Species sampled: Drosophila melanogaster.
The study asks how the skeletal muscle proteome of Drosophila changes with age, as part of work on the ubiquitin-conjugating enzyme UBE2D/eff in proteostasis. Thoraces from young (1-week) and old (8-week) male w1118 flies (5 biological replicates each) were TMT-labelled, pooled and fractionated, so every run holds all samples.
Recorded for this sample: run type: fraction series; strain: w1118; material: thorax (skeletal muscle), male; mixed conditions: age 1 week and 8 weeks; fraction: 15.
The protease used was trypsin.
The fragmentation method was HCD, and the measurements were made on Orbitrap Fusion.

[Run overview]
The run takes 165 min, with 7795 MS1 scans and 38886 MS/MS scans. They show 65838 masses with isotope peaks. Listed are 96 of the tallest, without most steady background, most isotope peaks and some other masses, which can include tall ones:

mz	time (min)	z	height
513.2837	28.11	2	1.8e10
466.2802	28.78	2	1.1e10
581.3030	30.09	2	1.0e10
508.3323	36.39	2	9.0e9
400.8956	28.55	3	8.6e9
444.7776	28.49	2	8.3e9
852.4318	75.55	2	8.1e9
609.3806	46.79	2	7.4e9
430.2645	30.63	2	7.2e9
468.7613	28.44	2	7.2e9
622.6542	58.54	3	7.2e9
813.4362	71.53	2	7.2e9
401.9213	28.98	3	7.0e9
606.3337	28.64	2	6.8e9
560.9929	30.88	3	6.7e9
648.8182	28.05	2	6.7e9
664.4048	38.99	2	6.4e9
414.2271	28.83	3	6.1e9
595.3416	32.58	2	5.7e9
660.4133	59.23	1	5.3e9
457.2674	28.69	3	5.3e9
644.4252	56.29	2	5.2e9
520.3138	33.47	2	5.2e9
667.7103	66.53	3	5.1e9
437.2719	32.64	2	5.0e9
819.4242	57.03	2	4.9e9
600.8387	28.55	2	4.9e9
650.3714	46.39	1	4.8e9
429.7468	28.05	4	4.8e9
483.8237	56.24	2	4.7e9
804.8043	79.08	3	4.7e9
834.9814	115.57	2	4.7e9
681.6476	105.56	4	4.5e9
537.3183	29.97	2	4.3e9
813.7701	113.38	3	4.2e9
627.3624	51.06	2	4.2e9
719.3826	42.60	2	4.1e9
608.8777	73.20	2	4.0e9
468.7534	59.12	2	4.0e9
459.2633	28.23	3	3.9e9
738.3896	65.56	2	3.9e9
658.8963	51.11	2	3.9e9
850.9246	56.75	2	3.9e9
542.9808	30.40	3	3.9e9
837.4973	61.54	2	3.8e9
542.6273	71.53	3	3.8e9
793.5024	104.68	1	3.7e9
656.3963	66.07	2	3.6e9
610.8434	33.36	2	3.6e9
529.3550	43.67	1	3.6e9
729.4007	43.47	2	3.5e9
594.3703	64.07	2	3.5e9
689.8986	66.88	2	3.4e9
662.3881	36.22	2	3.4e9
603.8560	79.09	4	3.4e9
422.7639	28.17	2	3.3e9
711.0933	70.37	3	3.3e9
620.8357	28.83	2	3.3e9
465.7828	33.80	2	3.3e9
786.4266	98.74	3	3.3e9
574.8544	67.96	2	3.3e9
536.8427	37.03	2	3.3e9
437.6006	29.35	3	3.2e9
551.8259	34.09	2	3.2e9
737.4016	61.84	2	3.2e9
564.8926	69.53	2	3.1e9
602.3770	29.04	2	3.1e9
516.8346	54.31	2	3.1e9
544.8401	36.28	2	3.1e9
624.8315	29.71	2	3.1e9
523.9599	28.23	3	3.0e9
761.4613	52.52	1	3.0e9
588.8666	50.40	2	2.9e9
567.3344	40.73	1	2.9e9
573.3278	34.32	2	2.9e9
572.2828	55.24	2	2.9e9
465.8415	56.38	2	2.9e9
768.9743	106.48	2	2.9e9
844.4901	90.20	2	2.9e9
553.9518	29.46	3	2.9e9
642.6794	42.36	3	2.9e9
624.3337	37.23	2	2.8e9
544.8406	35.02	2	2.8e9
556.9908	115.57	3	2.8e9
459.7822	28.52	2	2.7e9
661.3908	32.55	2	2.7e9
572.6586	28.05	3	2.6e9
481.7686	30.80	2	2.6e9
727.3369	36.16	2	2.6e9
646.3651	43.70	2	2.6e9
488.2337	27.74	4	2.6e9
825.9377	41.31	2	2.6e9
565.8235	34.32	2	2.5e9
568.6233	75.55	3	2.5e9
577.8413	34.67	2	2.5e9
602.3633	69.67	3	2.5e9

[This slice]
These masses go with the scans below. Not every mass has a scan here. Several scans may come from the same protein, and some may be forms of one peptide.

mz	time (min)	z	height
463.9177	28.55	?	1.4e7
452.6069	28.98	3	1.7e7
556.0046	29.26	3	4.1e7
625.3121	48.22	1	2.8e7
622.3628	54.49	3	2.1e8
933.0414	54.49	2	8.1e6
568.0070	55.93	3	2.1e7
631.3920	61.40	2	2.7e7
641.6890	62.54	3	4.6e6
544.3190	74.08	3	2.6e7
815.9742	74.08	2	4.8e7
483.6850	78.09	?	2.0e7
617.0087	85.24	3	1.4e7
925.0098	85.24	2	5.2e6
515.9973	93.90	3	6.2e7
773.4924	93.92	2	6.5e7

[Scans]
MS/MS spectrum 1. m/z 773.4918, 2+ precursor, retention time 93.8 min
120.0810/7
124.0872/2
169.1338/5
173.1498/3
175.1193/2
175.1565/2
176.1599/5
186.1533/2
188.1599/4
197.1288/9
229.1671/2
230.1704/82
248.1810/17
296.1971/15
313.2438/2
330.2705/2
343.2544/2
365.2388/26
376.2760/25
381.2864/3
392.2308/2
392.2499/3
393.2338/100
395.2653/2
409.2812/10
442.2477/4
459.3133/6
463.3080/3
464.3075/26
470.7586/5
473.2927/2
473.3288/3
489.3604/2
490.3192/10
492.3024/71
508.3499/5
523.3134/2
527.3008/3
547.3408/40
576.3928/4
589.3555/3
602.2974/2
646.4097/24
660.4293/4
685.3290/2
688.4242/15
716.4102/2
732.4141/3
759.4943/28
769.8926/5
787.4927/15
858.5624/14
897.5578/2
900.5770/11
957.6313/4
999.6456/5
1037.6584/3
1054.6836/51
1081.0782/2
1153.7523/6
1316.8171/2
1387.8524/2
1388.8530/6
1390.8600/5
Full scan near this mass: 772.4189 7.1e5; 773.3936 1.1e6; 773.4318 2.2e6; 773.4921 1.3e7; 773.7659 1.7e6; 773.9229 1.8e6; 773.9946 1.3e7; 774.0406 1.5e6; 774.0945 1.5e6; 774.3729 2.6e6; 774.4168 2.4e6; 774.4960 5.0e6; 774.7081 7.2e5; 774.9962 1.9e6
Candidate peptides: {"[+229.1629]-YVPVVLVGNK[+229.1629]": "99%"}
Protein: GTP-binding protein Rheb homolog (Rheb, Q9VND8)
Identified fragments:
m/z 169.1338: int. VP-CO
m/z 197.1288: int. VP
m/z 230.1704: intact tag
m/z 296.1971: int. VPV
m/z 365.2388: a1
m/z 376.2760: y1
m/z 393.2338: b1
m/z 395.2653: int. VPVV
m/z 409.2812: int. PVVL
m/z 464.3075: a2
m/z 473.2927: y2-NH3
m/z 490.3192: y2
m/z 492.3024: b2
m/z 508.3499: int. PVVLV
m/z 547.3408: y3
m/z 589.3555: b3
m/z 646.4097: y4
m/z 660.4293: a4
m/z 688.4242: b4
m/z 759.4943: y5
m/z 787.4927: b5
m/z 858.5624: y6
m/z 900.5770: b6
m/z 957.6313: y7
m/z 999.6456: b7
m/z 1037.6584: y8-NH3
m/z 1054.6836: y8
m/z 1153.7523: y9

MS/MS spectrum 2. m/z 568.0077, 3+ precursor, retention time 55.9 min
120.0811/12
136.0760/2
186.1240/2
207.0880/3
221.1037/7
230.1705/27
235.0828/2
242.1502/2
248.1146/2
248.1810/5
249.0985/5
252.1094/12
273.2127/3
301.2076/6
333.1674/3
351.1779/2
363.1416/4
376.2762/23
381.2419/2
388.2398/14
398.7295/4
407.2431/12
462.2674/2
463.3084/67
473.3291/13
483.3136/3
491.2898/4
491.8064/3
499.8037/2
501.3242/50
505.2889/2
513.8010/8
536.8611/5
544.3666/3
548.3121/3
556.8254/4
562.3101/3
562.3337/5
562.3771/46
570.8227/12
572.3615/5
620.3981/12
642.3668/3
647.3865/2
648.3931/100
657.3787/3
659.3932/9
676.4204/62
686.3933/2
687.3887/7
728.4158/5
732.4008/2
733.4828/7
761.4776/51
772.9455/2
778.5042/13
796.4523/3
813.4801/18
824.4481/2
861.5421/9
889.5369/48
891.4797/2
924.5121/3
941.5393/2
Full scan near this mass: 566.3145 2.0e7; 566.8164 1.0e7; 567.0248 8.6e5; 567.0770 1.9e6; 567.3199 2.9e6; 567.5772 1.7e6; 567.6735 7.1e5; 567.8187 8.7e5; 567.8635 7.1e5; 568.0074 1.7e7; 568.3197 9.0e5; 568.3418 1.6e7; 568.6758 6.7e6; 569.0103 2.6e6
Candidate peptides: {"[+229.1629]-ASLFLQHNVSK[+229.1629]": "99%"}
Protein: Isoleucine--tRNA ligase, cytoplasmic (IleRS, Q8MSW0)
Identified fragments:
m/z 120.0811: F immonium
m/z 230.1705: intact tag
m/z 242.1502: int. LQ
m/z 252.1094: int. HN
m/z 273.2127: a1
m/z 301.2076: b1
m/z 351.1779: int. HNV
m/z 376.2762: y1
m/z 388.2398: b2
m/z 398.7295: y5-NH3^2
m/z 407.2431: y5^2
m/z 462.2674: y6-H2O^2
m/z 463.3084: y2
m/z 473.3291: a3
m/z 483.3136: b3-H2O
m/z 501.3242: b3
m/z 505.2889: b7-NH3^2
m/z 513.8010: b7^2
m/z 544.3666: y3-H2O
m/z 562.3101: b8-NH3^2
m/z 562.3337: prec-NH3^3
m/z 562.3771: y3
m/z 570.8227: b8^2
m/z 620.3981: a4
m/z 648.3931: b4
m/z 659.3932: y4-NH3
m/z 676.4204: y4
m/z 733.4828: a5
m/z 761.4776: b5
m/z 796.4523: y5-NH3
m/z 813.4801: y5
m/z 861.5421: a6
m/z 889.5369: b6
m/z 924.5121: y6-NH3
m/z 941.5393: y6

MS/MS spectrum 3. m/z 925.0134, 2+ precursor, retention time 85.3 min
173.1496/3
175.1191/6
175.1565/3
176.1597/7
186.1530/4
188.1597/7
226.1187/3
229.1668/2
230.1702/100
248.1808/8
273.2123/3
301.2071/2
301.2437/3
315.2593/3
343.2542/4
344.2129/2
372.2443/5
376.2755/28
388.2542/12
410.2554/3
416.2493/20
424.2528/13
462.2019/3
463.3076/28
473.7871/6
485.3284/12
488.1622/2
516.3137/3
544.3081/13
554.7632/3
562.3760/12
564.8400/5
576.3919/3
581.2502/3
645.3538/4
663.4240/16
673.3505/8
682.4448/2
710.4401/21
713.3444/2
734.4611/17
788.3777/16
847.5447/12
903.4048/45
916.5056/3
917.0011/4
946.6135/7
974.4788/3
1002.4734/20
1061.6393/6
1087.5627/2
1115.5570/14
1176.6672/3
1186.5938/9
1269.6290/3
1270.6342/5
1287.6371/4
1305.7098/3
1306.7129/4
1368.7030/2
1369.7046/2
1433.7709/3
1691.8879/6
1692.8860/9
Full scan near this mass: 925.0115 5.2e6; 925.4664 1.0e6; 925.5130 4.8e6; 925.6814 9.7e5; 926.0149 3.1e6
Candidate peptides: {"[+229.1629]-WQEDDVLATVSK[+229.1629]": "99%"}
Protein: receptor protein serine/threonine kinase (tkv-RC, C7LA64)
Identified fragments:
m/z 230.1702: intact tag
m/z 376.2755: y1
m/z 388.2542: a1
m/z 416.2493: b1
m/z 463.3076: y2
m/z 488.1622: int. QEDD
m/z 516.3137: a2
m/z 544.3081: b2
m/z 562.3760: y3
m/z 645.3538: a3
m/z 663.4240: y4
m/z 673.3505: b3
m/z 734.4611: y5
m/z 788.3777: b4
m/z 847.5447: y6
m/z 903.4048: b5
m/z 946.6135: y7
m/z 974.4788: a6
m/z 1002.4734: b6
m/z 1061.6393: y8
m/z 1087.5627: a7
m/z 1115.5570: b7
m/z 1176.6672: y9
m/z 1186.5938: b8
m/z 1269.6290: b9-H2O
m/z 1287.6371: b9
m/z 1305.7098: y10
m/z 1306.7129: y10 isotope
m/z 1368.7030: b10-H2O
m/z 1369.7046: b10-H2O isotope
m/z 1433.7709: y11

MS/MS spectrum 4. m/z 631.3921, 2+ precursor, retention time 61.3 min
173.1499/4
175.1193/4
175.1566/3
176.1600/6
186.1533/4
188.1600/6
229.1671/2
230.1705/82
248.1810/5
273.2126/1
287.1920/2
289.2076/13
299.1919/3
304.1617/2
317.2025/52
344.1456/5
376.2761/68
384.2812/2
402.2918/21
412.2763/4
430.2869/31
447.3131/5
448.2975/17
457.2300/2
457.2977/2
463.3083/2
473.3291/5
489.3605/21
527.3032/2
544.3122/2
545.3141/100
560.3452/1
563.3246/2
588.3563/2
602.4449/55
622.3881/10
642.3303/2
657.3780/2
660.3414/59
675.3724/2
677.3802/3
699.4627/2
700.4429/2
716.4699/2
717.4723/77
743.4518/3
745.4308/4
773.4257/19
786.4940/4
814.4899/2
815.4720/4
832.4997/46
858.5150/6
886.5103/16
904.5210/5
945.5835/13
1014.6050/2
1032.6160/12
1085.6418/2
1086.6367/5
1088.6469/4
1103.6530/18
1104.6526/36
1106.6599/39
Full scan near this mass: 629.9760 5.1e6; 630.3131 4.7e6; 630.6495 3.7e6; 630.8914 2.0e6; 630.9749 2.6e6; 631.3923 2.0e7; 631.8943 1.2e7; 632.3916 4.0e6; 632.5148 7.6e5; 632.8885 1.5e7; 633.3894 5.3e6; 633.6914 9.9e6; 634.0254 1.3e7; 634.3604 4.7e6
Candidate peptides: {"[+229.1629]-SIDDIIK[+229.1629]": "55%", "[+229.1629]-SIDDLIK[+229.1629]": "15%", "[+229.1629]-SLDDLLK[+229.1629]": "15%", "[+229.1629]-SLDDIIK[+229.1629]": "15%"}
These differ only by I and L, which have the same mass.
Protein: Protein unc-13 homolog 4B (stac, Q9VBY8) (or a close relative)
Identified fragments for the leading candidate:
m/z 230.1705: intact tag
m/z 289.2076: a1
m/z 317.2025: b1
m/z 344.1456: int. IDD
m/z 376.2761: y1
m/z 402.2918: a2
m/z 412.2763: b2-H2O
m/z 430.2869: b2
m/z 457.2300: int. IDDI
m/z 489.3605: y2
m/z 527.3032: b3-H2O
m/z 545.3141: b3
m/z 602.4449: y3
m/z 622.3881: prec-H2O^2
m/z 642.3303: b4-H2O
m/z 660.3414: b4
m/z 699.4627: y4-H2O
m/z 700.4429: y4-NH3
m/z 717.4723: y4
m/z 745.4308: a5
m/z 773.4257: b5
m/z 814.4899: y5-H2O
m/z 815.4720: y5-NH3
m/z 832.4997: y5
m/z 858.5150: a6
m/z 886.5103: b6
m/z 945.5835: y6

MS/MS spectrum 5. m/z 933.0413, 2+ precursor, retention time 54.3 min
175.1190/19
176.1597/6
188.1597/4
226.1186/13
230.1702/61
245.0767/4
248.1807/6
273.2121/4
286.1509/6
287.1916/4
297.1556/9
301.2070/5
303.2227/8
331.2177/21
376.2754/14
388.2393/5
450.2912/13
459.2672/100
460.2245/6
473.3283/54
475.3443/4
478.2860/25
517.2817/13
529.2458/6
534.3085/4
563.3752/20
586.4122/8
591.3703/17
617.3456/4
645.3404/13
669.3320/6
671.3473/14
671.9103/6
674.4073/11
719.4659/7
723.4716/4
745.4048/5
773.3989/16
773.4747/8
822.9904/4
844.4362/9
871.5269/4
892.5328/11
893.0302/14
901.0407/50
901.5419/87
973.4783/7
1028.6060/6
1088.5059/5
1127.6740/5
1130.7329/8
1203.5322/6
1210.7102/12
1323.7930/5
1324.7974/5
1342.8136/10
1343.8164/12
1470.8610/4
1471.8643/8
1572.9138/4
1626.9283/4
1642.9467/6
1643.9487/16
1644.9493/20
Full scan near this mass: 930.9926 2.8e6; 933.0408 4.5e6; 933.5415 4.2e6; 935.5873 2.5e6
Candidate peptides: {"[+229.1629]-TFIM[+15.9949]VK[+229.1629]PDGVQR": "99%"}
Protein: Nucleoside diphosphate kinase (awd, P08879)
Identified fragments:
m/z 175.1190: y1
m/z 230.1702: intact tag
m/z 286.1509: y2-NH3
m/z 303.2227: a1
m/z 331.2177: b1
m/z 450.2912: a2
m/z 459.2672: y4
m/z 478.2860: b2
m/z 563.3752: a3
m/z 591.3703: b3
m/z 671.3473: y6
m/z 674.4073: b4-CH4SO
m/z 773.4747: b5-CH4SO
m/z 901.0407: prec-CH4SO^2
m/z 901.5419: prec-CH4SO^2 isotope
m/z 1028.6060: y7
m/z 1127.6740: y8
m/z 1130.7329: b6-CH4SO
m/z 1210.7102: y9-CH4SO
m/z 1323.7930: y10-CH4SO
m/z 1324.7974: y10-CH4SO isotope
m/z 1342.8136: b8-CH4SO
m/z 1343.8164: b8-CH4SO isotope
m/z 1470.8610: y11-CH4SO
m/z 1471.8643: y11-CH4SO isotope

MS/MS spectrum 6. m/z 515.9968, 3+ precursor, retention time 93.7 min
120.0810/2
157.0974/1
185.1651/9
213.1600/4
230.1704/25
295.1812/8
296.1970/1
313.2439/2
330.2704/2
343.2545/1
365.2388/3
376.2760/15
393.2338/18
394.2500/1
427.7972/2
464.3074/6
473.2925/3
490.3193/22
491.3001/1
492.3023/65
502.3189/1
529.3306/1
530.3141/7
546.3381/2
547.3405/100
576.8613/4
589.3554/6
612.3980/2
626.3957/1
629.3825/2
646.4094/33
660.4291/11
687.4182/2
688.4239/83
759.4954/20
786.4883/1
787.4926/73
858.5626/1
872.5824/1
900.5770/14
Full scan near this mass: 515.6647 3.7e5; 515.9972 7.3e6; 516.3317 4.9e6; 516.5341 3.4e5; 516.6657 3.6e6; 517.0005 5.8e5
The same neutral mass as scan 1, in a different charge state and at about the same time. Shared peaks include scan 1's b5, b6, y1, y2, y3, y4, y5 and y6.
Candidate peptides: {"[+229.1629]-YVPVVLVGNK[+229.1629]": "99%"}
Protein: GTP-binding protein Rheb homolog (Rheb, Q9VND8)
Identified fragments:
m/z 157.0974: int. VG
m/z 185.1651: int. VL-CO
m/z 213.1600: int. VL
m/z 230.1704: intact tag
m/z 296.1970: int. VPV
m/z 365.2388: a1
m/z 376.2760: y1
m/z 393.2338: b1
m/z 464.3074: a2
m/z 473.2925: y2-NH3
m/z 490.3193: y2
m/z 492.3023: b2
m/z 529.3306: y3-H2O
m/z 530.3141: y3-NH3
m/z 547.3405: y3
m/z 589.3554: b3
m/z 629.3825: y4-NH3
m/z 646.4094: y4
m/z 660.4291: a4
m/z 688.4239: b4
m/z 759.4954: y5
m/z 787.4926: b5
m/z 858.5626: y6
m/z 872.5824: a6
m/z 900.5770: b6

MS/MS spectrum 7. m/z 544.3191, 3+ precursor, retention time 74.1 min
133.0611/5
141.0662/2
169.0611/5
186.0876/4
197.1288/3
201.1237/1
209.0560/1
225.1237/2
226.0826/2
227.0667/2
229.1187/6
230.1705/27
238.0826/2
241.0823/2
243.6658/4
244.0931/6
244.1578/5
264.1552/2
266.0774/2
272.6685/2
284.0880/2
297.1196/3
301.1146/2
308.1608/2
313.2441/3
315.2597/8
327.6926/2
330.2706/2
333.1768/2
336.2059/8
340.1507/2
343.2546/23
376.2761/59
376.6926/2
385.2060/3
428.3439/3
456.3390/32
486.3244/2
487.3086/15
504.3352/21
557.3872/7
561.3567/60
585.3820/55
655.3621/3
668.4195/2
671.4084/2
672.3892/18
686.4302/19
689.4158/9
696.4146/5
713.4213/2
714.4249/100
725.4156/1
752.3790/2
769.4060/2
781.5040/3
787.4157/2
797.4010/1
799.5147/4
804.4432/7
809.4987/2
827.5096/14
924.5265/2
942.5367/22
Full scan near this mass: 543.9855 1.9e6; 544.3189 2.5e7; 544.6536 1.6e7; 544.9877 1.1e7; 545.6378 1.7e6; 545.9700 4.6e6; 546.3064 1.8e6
Candidate peptides: {"[+229.1629]-LLEELDQGQK[+229.1629]": "99%"}
Protein: GEO06356p1 (Uev1A, Q9VRL1)
Identified fragments:
m/z 186.0876: int. QG
m/z 201.1237: int. LD-CO
m/z 229.1187: int. LD
m/z 230.1705: intact tag
m/z 244.0931: int. DQ
m/z 244.1578: y2-NH3^2
m/z 272.6685: y3-NH3^2
m/z 301.1146: int. DQG
m/z 315.2597: a1
m/z 343.2546: b1
m/z 376.2761: y1
m/z 428.3439: a2
m/z 456.3390: b2
m/z 486.3244: y2-H2O
m/z 487.3086: y2-NH3
m/z 504.3352: y2
m/z 557.3872: a3
m/z 561.3567: y3
m/z 585.3820: b3
m/z 671.4084: y4-H2O
m/z 672.3892: y4-NH3
m/z 686.4302: a4
m/z 689.4158: y4
m/z 696.4146: b4-H2O
m/z 714.4249: b4
m/z 787.4157: y5-NH3
m/z 799.5147: a5
m/z 804.4432: y5
m/z 809.4987: b5-H2O
m/z 827.5096: b5
m/z 924.5265: b6-H2O
m/z 942.5367: b6

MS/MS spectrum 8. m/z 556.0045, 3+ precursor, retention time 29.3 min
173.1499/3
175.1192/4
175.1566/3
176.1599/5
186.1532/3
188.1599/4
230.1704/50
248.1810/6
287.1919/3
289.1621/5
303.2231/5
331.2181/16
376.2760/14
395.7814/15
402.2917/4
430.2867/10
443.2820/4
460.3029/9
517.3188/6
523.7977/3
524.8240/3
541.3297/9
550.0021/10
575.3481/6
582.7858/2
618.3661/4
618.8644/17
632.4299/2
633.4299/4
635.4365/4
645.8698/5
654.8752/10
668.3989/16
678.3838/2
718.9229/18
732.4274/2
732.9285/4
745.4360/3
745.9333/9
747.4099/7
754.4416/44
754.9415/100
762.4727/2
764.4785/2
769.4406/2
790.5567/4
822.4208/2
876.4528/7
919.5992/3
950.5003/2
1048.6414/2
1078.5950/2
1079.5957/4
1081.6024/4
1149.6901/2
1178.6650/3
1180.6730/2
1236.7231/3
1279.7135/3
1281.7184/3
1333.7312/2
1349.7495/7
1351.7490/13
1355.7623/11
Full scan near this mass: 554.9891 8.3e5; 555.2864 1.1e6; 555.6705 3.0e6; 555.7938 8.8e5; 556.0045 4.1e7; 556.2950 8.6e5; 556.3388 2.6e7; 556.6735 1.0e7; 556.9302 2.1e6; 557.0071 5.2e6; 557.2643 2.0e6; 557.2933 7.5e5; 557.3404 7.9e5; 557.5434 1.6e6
Candidate peptides: {"[+229.1629]-TVSTEEGK[+229.1629]K[+229.1629]": "99%"}
Protein: GTP-binding protein Rheb homolog (Rheb, Q9VND8)
Identified fragments:
m/z 230.1704: intact tag
m/z 303.2231: a1
m/z 331.2181: b1
m/z 376.2760: y1
m/z 395.7814: y3^2
m/z 402.2917: a2
m/z 430.2867: b2
m/z 460.3029: y4^2
m/z 517.3188: b3
m/z 524.8240: y5^2
m/z 550.0021: prec-H2O^3
m/z 575.3481: y6^2
m/z 618.3661: b4
m/z 618.8644: y7^2
m/z 645.8698: b8^2
m/z 668.3989: y8^2
m/z 747.4099: b5
m/z 790.5567: y3
m/z 876.4528: b6
m/z 919.5992: y4
m/z 1048.6414: y5
m/z 1149.6901: y6
m/z 1236.7231: y7

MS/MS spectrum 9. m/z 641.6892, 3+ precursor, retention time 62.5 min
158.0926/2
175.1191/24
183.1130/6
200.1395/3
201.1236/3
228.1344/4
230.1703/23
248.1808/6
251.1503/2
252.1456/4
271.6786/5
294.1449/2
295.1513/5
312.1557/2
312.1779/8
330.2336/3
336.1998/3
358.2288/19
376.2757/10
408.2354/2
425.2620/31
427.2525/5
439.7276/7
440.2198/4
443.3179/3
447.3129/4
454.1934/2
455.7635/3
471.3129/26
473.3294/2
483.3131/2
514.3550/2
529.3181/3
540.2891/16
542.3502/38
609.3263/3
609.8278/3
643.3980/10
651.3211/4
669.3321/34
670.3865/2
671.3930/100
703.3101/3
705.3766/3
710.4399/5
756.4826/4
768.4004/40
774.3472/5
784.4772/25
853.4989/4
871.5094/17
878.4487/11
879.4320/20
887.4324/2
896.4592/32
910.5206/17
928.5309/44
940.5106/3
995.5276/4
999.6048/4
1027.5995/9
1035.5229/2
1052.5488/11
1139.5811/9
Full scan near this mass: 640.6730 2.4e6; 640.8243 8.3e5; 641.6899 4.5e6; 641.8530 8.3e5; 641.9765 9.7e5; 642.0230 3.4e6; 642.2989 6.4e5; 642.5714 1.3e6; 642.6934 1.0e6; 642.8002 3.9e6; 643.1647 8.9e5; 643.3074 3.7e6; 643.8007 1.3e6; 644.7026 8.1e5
Candidate peptides: {"[+229.1629]-QLAELSGVQVEDLHR": "99%"}
Protein: Isoleucine--tRNA ligase, cytoplasmic (IleRS, Q8MSW0)
Identified fragments:
m/z 158.0926: y1-NH3
m/z 175.1191: y1
m/z 183.1130: int. LS-H2O
m/z 200.1395: int. VQ-CO
m/z 201.1236: int. LS
m/z 228.1344: int. VQ
m/z 230.1703: intact tag
m/z 251.1503: int. LH
m/z 295.1513: y2-NH3
m/z 312.1779: y2
m/z 330.2336: a1
m/z 358.2288: b1
m/z 408.2354: y3-NH3
m/z 425.2620: y3
m/z 427.2525: int. LAEL
m/z 439.7276: y7-H2O^2
m/z 440.2198: y7-NH3^2
m/z 443.3179: a2
m/z 471.3129: b2
m/z 514.3550: a3
m/z 540.2891: y4
m/z 542.3502: b3
m/z 643.3980: a4
m/z 651.3211: y5-H2O
m/z 669.3321: y5
m/z 671.3930: b4
m/z 756.4826: a5
m/z 768.4004: y6
m/z 784.4772: b5
m/z 853.4989: b6-H2O
m/z 871.5094: b6
m/z 878.4487: y7-H2O
m/z 879.4320: y7-NH3
m/z 896.4592: y7
m/z 910.5206: b7-H2O
m/z 928.5309: b7
m/z 995.5276: y8
m/z 999.6048: a8
m/z 1027.5995: b8
m/z 1035.5229: y9-NH3
m/z 1052.5488: y9
m/z 1139.5811: y10

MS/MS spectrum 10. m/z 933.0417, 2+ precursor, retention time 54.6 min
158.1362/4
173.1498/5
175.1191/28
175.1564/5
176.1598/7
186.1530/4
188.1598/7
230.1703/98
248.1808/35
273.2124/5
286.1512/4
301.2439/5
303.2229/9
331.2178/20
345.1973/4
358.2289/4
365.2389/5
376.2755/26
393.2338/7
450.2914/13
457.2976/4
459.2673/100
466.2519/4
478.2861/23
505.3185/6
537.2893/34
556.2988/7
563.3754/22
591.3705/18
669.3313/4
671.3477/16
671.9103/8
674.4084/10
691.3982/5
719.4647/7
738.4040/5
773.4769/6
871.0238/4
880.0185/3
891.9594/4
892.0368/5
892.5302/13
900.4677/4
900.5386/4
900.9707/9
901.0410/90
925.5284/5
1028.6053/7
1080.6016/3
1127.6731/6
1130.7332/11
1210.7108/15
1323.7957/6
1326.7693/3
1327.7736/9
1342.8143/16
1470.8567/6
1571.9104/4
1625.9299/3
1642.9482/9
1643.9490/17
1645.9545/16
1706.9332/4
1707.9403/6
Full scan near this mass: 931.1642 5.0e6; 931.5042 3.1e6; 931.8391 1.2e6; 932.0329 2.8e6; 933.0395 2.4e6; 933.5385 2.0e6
Same precursor as scan 5 and at about the same time. The peaks in common include scan 5's b1, b2, b3, y1, y4, y6, y7 and y8.
Candidate peptides: {"[+229.1629]-TFIM[+15.9949]VK[+229.1629]PDGVQR": "99%"}
Protein: Nucleoside diphosphate kinase (awd, P08879)
Identified fragments:
m/z 175.1191: y1
m/z 230.1703: intact tag
m/z 286.1512: y2-NH3
m/z 303.2229: a1
m/z 331.2178: b1
m/z 450.2914: a2
m/z 459.2673: y4
m/z 478.2861: b2
m/z 563.3754: a3
m/z 591.3705: b3
m/z 671.3477: y6
m/z 674.4084: b4-CH4SO
m/z 738.4040: b4
m/z 773.4769: b5-CH4SO
m/z 901.0410: prec-CH4SO^2
m/z 1028.6053: y7
m/z 1127.6731: y8
m/z 1130.7332: b6-CH4SO
m/z 1210.7108: y9-CH4SO
m/z 1323.7957: y10-CH4SO
m/z 1342.8143: b8-CH4SO
m/z 1470.8567: y11-CH4SO

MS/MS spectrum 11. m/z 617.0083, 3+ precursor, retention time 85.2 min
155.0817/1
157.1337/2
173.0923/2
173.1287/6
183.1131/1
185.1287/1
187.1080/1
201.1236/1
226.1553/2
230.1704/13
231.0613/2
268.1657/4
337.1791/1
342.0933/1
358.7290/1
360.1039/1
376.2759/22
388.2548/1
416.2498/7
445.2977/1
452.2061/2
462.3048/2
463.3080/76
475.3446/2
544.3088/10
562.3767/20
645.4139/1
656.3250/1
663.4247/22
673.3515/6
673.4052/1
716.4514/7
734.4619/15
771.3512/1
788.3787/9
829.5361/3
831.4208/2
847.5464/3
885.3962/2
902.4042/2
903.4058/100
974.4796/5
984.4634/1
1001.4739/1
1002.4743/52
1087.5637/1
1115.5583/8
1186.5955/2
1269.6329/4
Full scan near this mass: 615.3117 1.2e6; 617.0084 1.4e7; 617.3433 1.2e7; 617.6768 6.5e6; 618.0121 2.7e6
The same neutral mass as scan 3, at another charge and at about the same time. The peaks in common include scan 3's b7, b8, y1, y2, y3, y4, y5 and y6.
Candidate peptides: {"[+229.1629]-WQEDDVLATVSK[+229.1629]": "99%"}
Protein: receptor protein serine/threonine kinase (tkv-RC, C7LA64)
Identified fragments:
m/z 155.0817: int. AT-H2O
m/z 157.1337: int. LA-CO
m/z 173.0923: int. AT
m/z 173.1287: int. TV-CO
m/z 183.1131: int. TV-H2O
m/z 185.1287: int. LA
m/z 187.1080: int. VS
m/z 201.1236: int. TV
m/z 230.1704: intact tag
m/z 231.0613: int. DD
m/z 342.0933: int. EDD-H2O
m/z 358.7290: y5-H2O^2
m/z 360.1039: int. EDD
m/z 376.2759: y1
m/z 388.2548: a1
m/z 416.2498: b1
m/z 445.2977: y2-H2O
m/z 463.3080: y2
m/z 544.3088: b2
m/z 562.3767: y3
m/z 645.4139: y4-H2O
m/z 656.3250: b3-NH3
m/z 663.4247: y4
m/z 673.3515: b3
m/z 716.4514: y5-H2O
m/z 734.4619: y5
m/z 771.3512: b4-NH3
m/z 788.3787: b4
m/z 829.5361: y6-H2O
m/z 847.5464: y6
m/z 885.3962: b5-H2O
m/z 903.4058: b5
m/z 974.4796: a6
m/z 984.4634: b6-H2O
m/z 1002.4743: b6
m/z 1087.5637: a7
m/z 1115.5583: b7
m/z 1186.5955: b8
m/z 1269.6329: b9-H2O

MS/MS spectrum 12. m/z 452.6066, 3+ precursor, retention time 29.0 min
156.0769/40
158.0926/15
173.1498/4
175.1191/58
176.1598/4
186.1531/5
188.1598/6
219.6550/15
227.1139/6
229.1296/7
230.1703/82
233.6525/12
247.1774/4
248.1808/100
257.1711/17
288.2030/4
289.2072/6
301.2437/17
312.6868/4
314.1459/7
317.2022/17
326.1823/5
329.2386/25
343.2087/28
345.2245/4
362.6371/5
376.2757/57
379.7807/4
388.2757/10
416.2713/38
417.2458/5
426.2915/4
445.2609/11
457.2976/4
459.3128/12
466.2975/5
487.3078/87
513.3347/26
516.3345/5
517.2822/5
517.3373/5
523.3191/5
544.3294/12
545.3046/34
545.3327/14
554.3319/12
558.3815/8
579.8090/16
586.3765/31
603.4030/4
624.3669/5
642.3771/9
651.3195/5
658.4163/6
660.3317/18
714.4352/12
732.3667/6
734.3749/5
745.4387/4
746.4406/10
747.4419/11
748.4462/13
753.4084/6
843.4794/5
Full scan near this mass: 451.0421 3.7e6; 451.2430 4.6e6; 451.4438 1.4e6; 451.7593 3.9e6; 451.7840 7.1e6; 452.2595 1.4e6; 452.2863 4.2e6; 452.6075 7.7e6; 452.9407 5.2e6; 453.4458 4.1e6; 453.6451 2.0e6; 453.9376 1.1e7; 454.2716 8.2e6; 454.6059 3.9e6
Candidate peptides: {"[+229.1629]-SVAVQEHK[+229.1629]": "99%"}
Protein: Protein unc-13 homolog 4B (stac, Q9VBY8)
Identified fragments:
m/z 230.1703: intact tag
m/z 257.1711: y2^2
m/z 289.2072: a1
m/z 312.6868: y3-H2O^2
m/z 317.2022: b1
m/z 376.2757: y1
m/z 388.2757: a2
m/z 416.2713: b2
m/z 459.3128: a3
m/z 487.3078: b3
m/z 513.3347: y2
m/z 558.3815: a4
m/z 586.3765: b4
m/z 624.3669: y3-H2O
m/z 642.3771: y3
m/z 714.4352: b5
m/z 753.4084: y4-NH3
m/z 843.4794: b6

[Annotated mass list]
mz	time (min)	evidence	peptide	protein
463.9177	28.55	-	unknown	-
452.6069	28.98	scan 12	[+229.1629]-SVAVQEHK[+229.1629]	stac
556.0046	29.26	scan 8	[+229.1629]-TVSTEEGK[+229.1629]K[+229.1629]	Rheb
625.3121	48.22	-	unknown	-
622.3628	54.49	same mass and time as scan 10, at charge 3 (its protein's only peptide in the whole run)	[+229.1629]-TFIM[+15.9949]VK[+229.1629]PDGVQR	awd (rests on one peptide)
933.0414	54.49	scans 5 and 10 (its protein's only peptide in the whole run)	[+229.1629]-TFIM[+15.9949]VK[+229.1629]PDGVQR	awd (rests on one peptide)
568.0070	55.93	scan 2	[+229.1629]-ASLFLQHNVSK[+229.1629]	IleRS
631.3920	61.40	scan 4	[+229.1629]-SIDDIIK[+229.1629] (I or L uncertain)	stac (or a close relative)
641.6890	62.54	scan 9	[+229.1629]-QLAELSGVQVEDLHR	IleRS
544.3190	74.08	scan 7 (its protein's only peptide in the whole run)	[+229.1629]-LLEELDQGQK[+229.1629]	Uev1A (rests on one peptide)
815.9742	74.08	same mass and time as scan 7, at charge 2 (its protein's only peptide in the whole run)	[+229.1629]-LLEELDQGQK[+229.1629]	Uev1A (rests on one peptide)
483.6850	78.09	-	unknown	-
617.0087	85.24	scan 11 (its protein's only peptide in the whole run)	[+229.1629]-WQEDDVLATVSK[+229.1629]	tkv-RC (rests on one peptide)
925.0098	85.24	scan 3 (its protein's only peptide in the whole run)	[+229.1629]-WQEDDVLATVSK[+229.1629]	tkv-RC (rests on one peptide)
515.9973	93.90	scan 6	[+229.1629]-YVPVVLVGNK[+229.1629]	Rheb
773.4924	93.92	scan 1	[+229.1629]-YVPVVLVGNK[+229.1629]	Rheb

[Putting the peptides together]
- Scans 1, 6 and 8: 2 peptides of GTP-binding protein Rheb homolog (Rheb, Q9VND8). These scans cover residues 110-119 and 127-135 of its 182 residues.
- Scans 2 and 9: 2 peptides of Isoleucine--tRNA ligase, cytoplasmic (IleRS, Q8MSW0). These scans cover residues 495-509 and 1125-1135 of its 1229 residues.
- Scans 4 and 12: 2 peptides of Protein unc-13 homolog 4B (stac, Q9VBY8). These scans cover residues 342-349 and 800-806 of its 1153 residues. 1 of the peptides could also come from a close relative.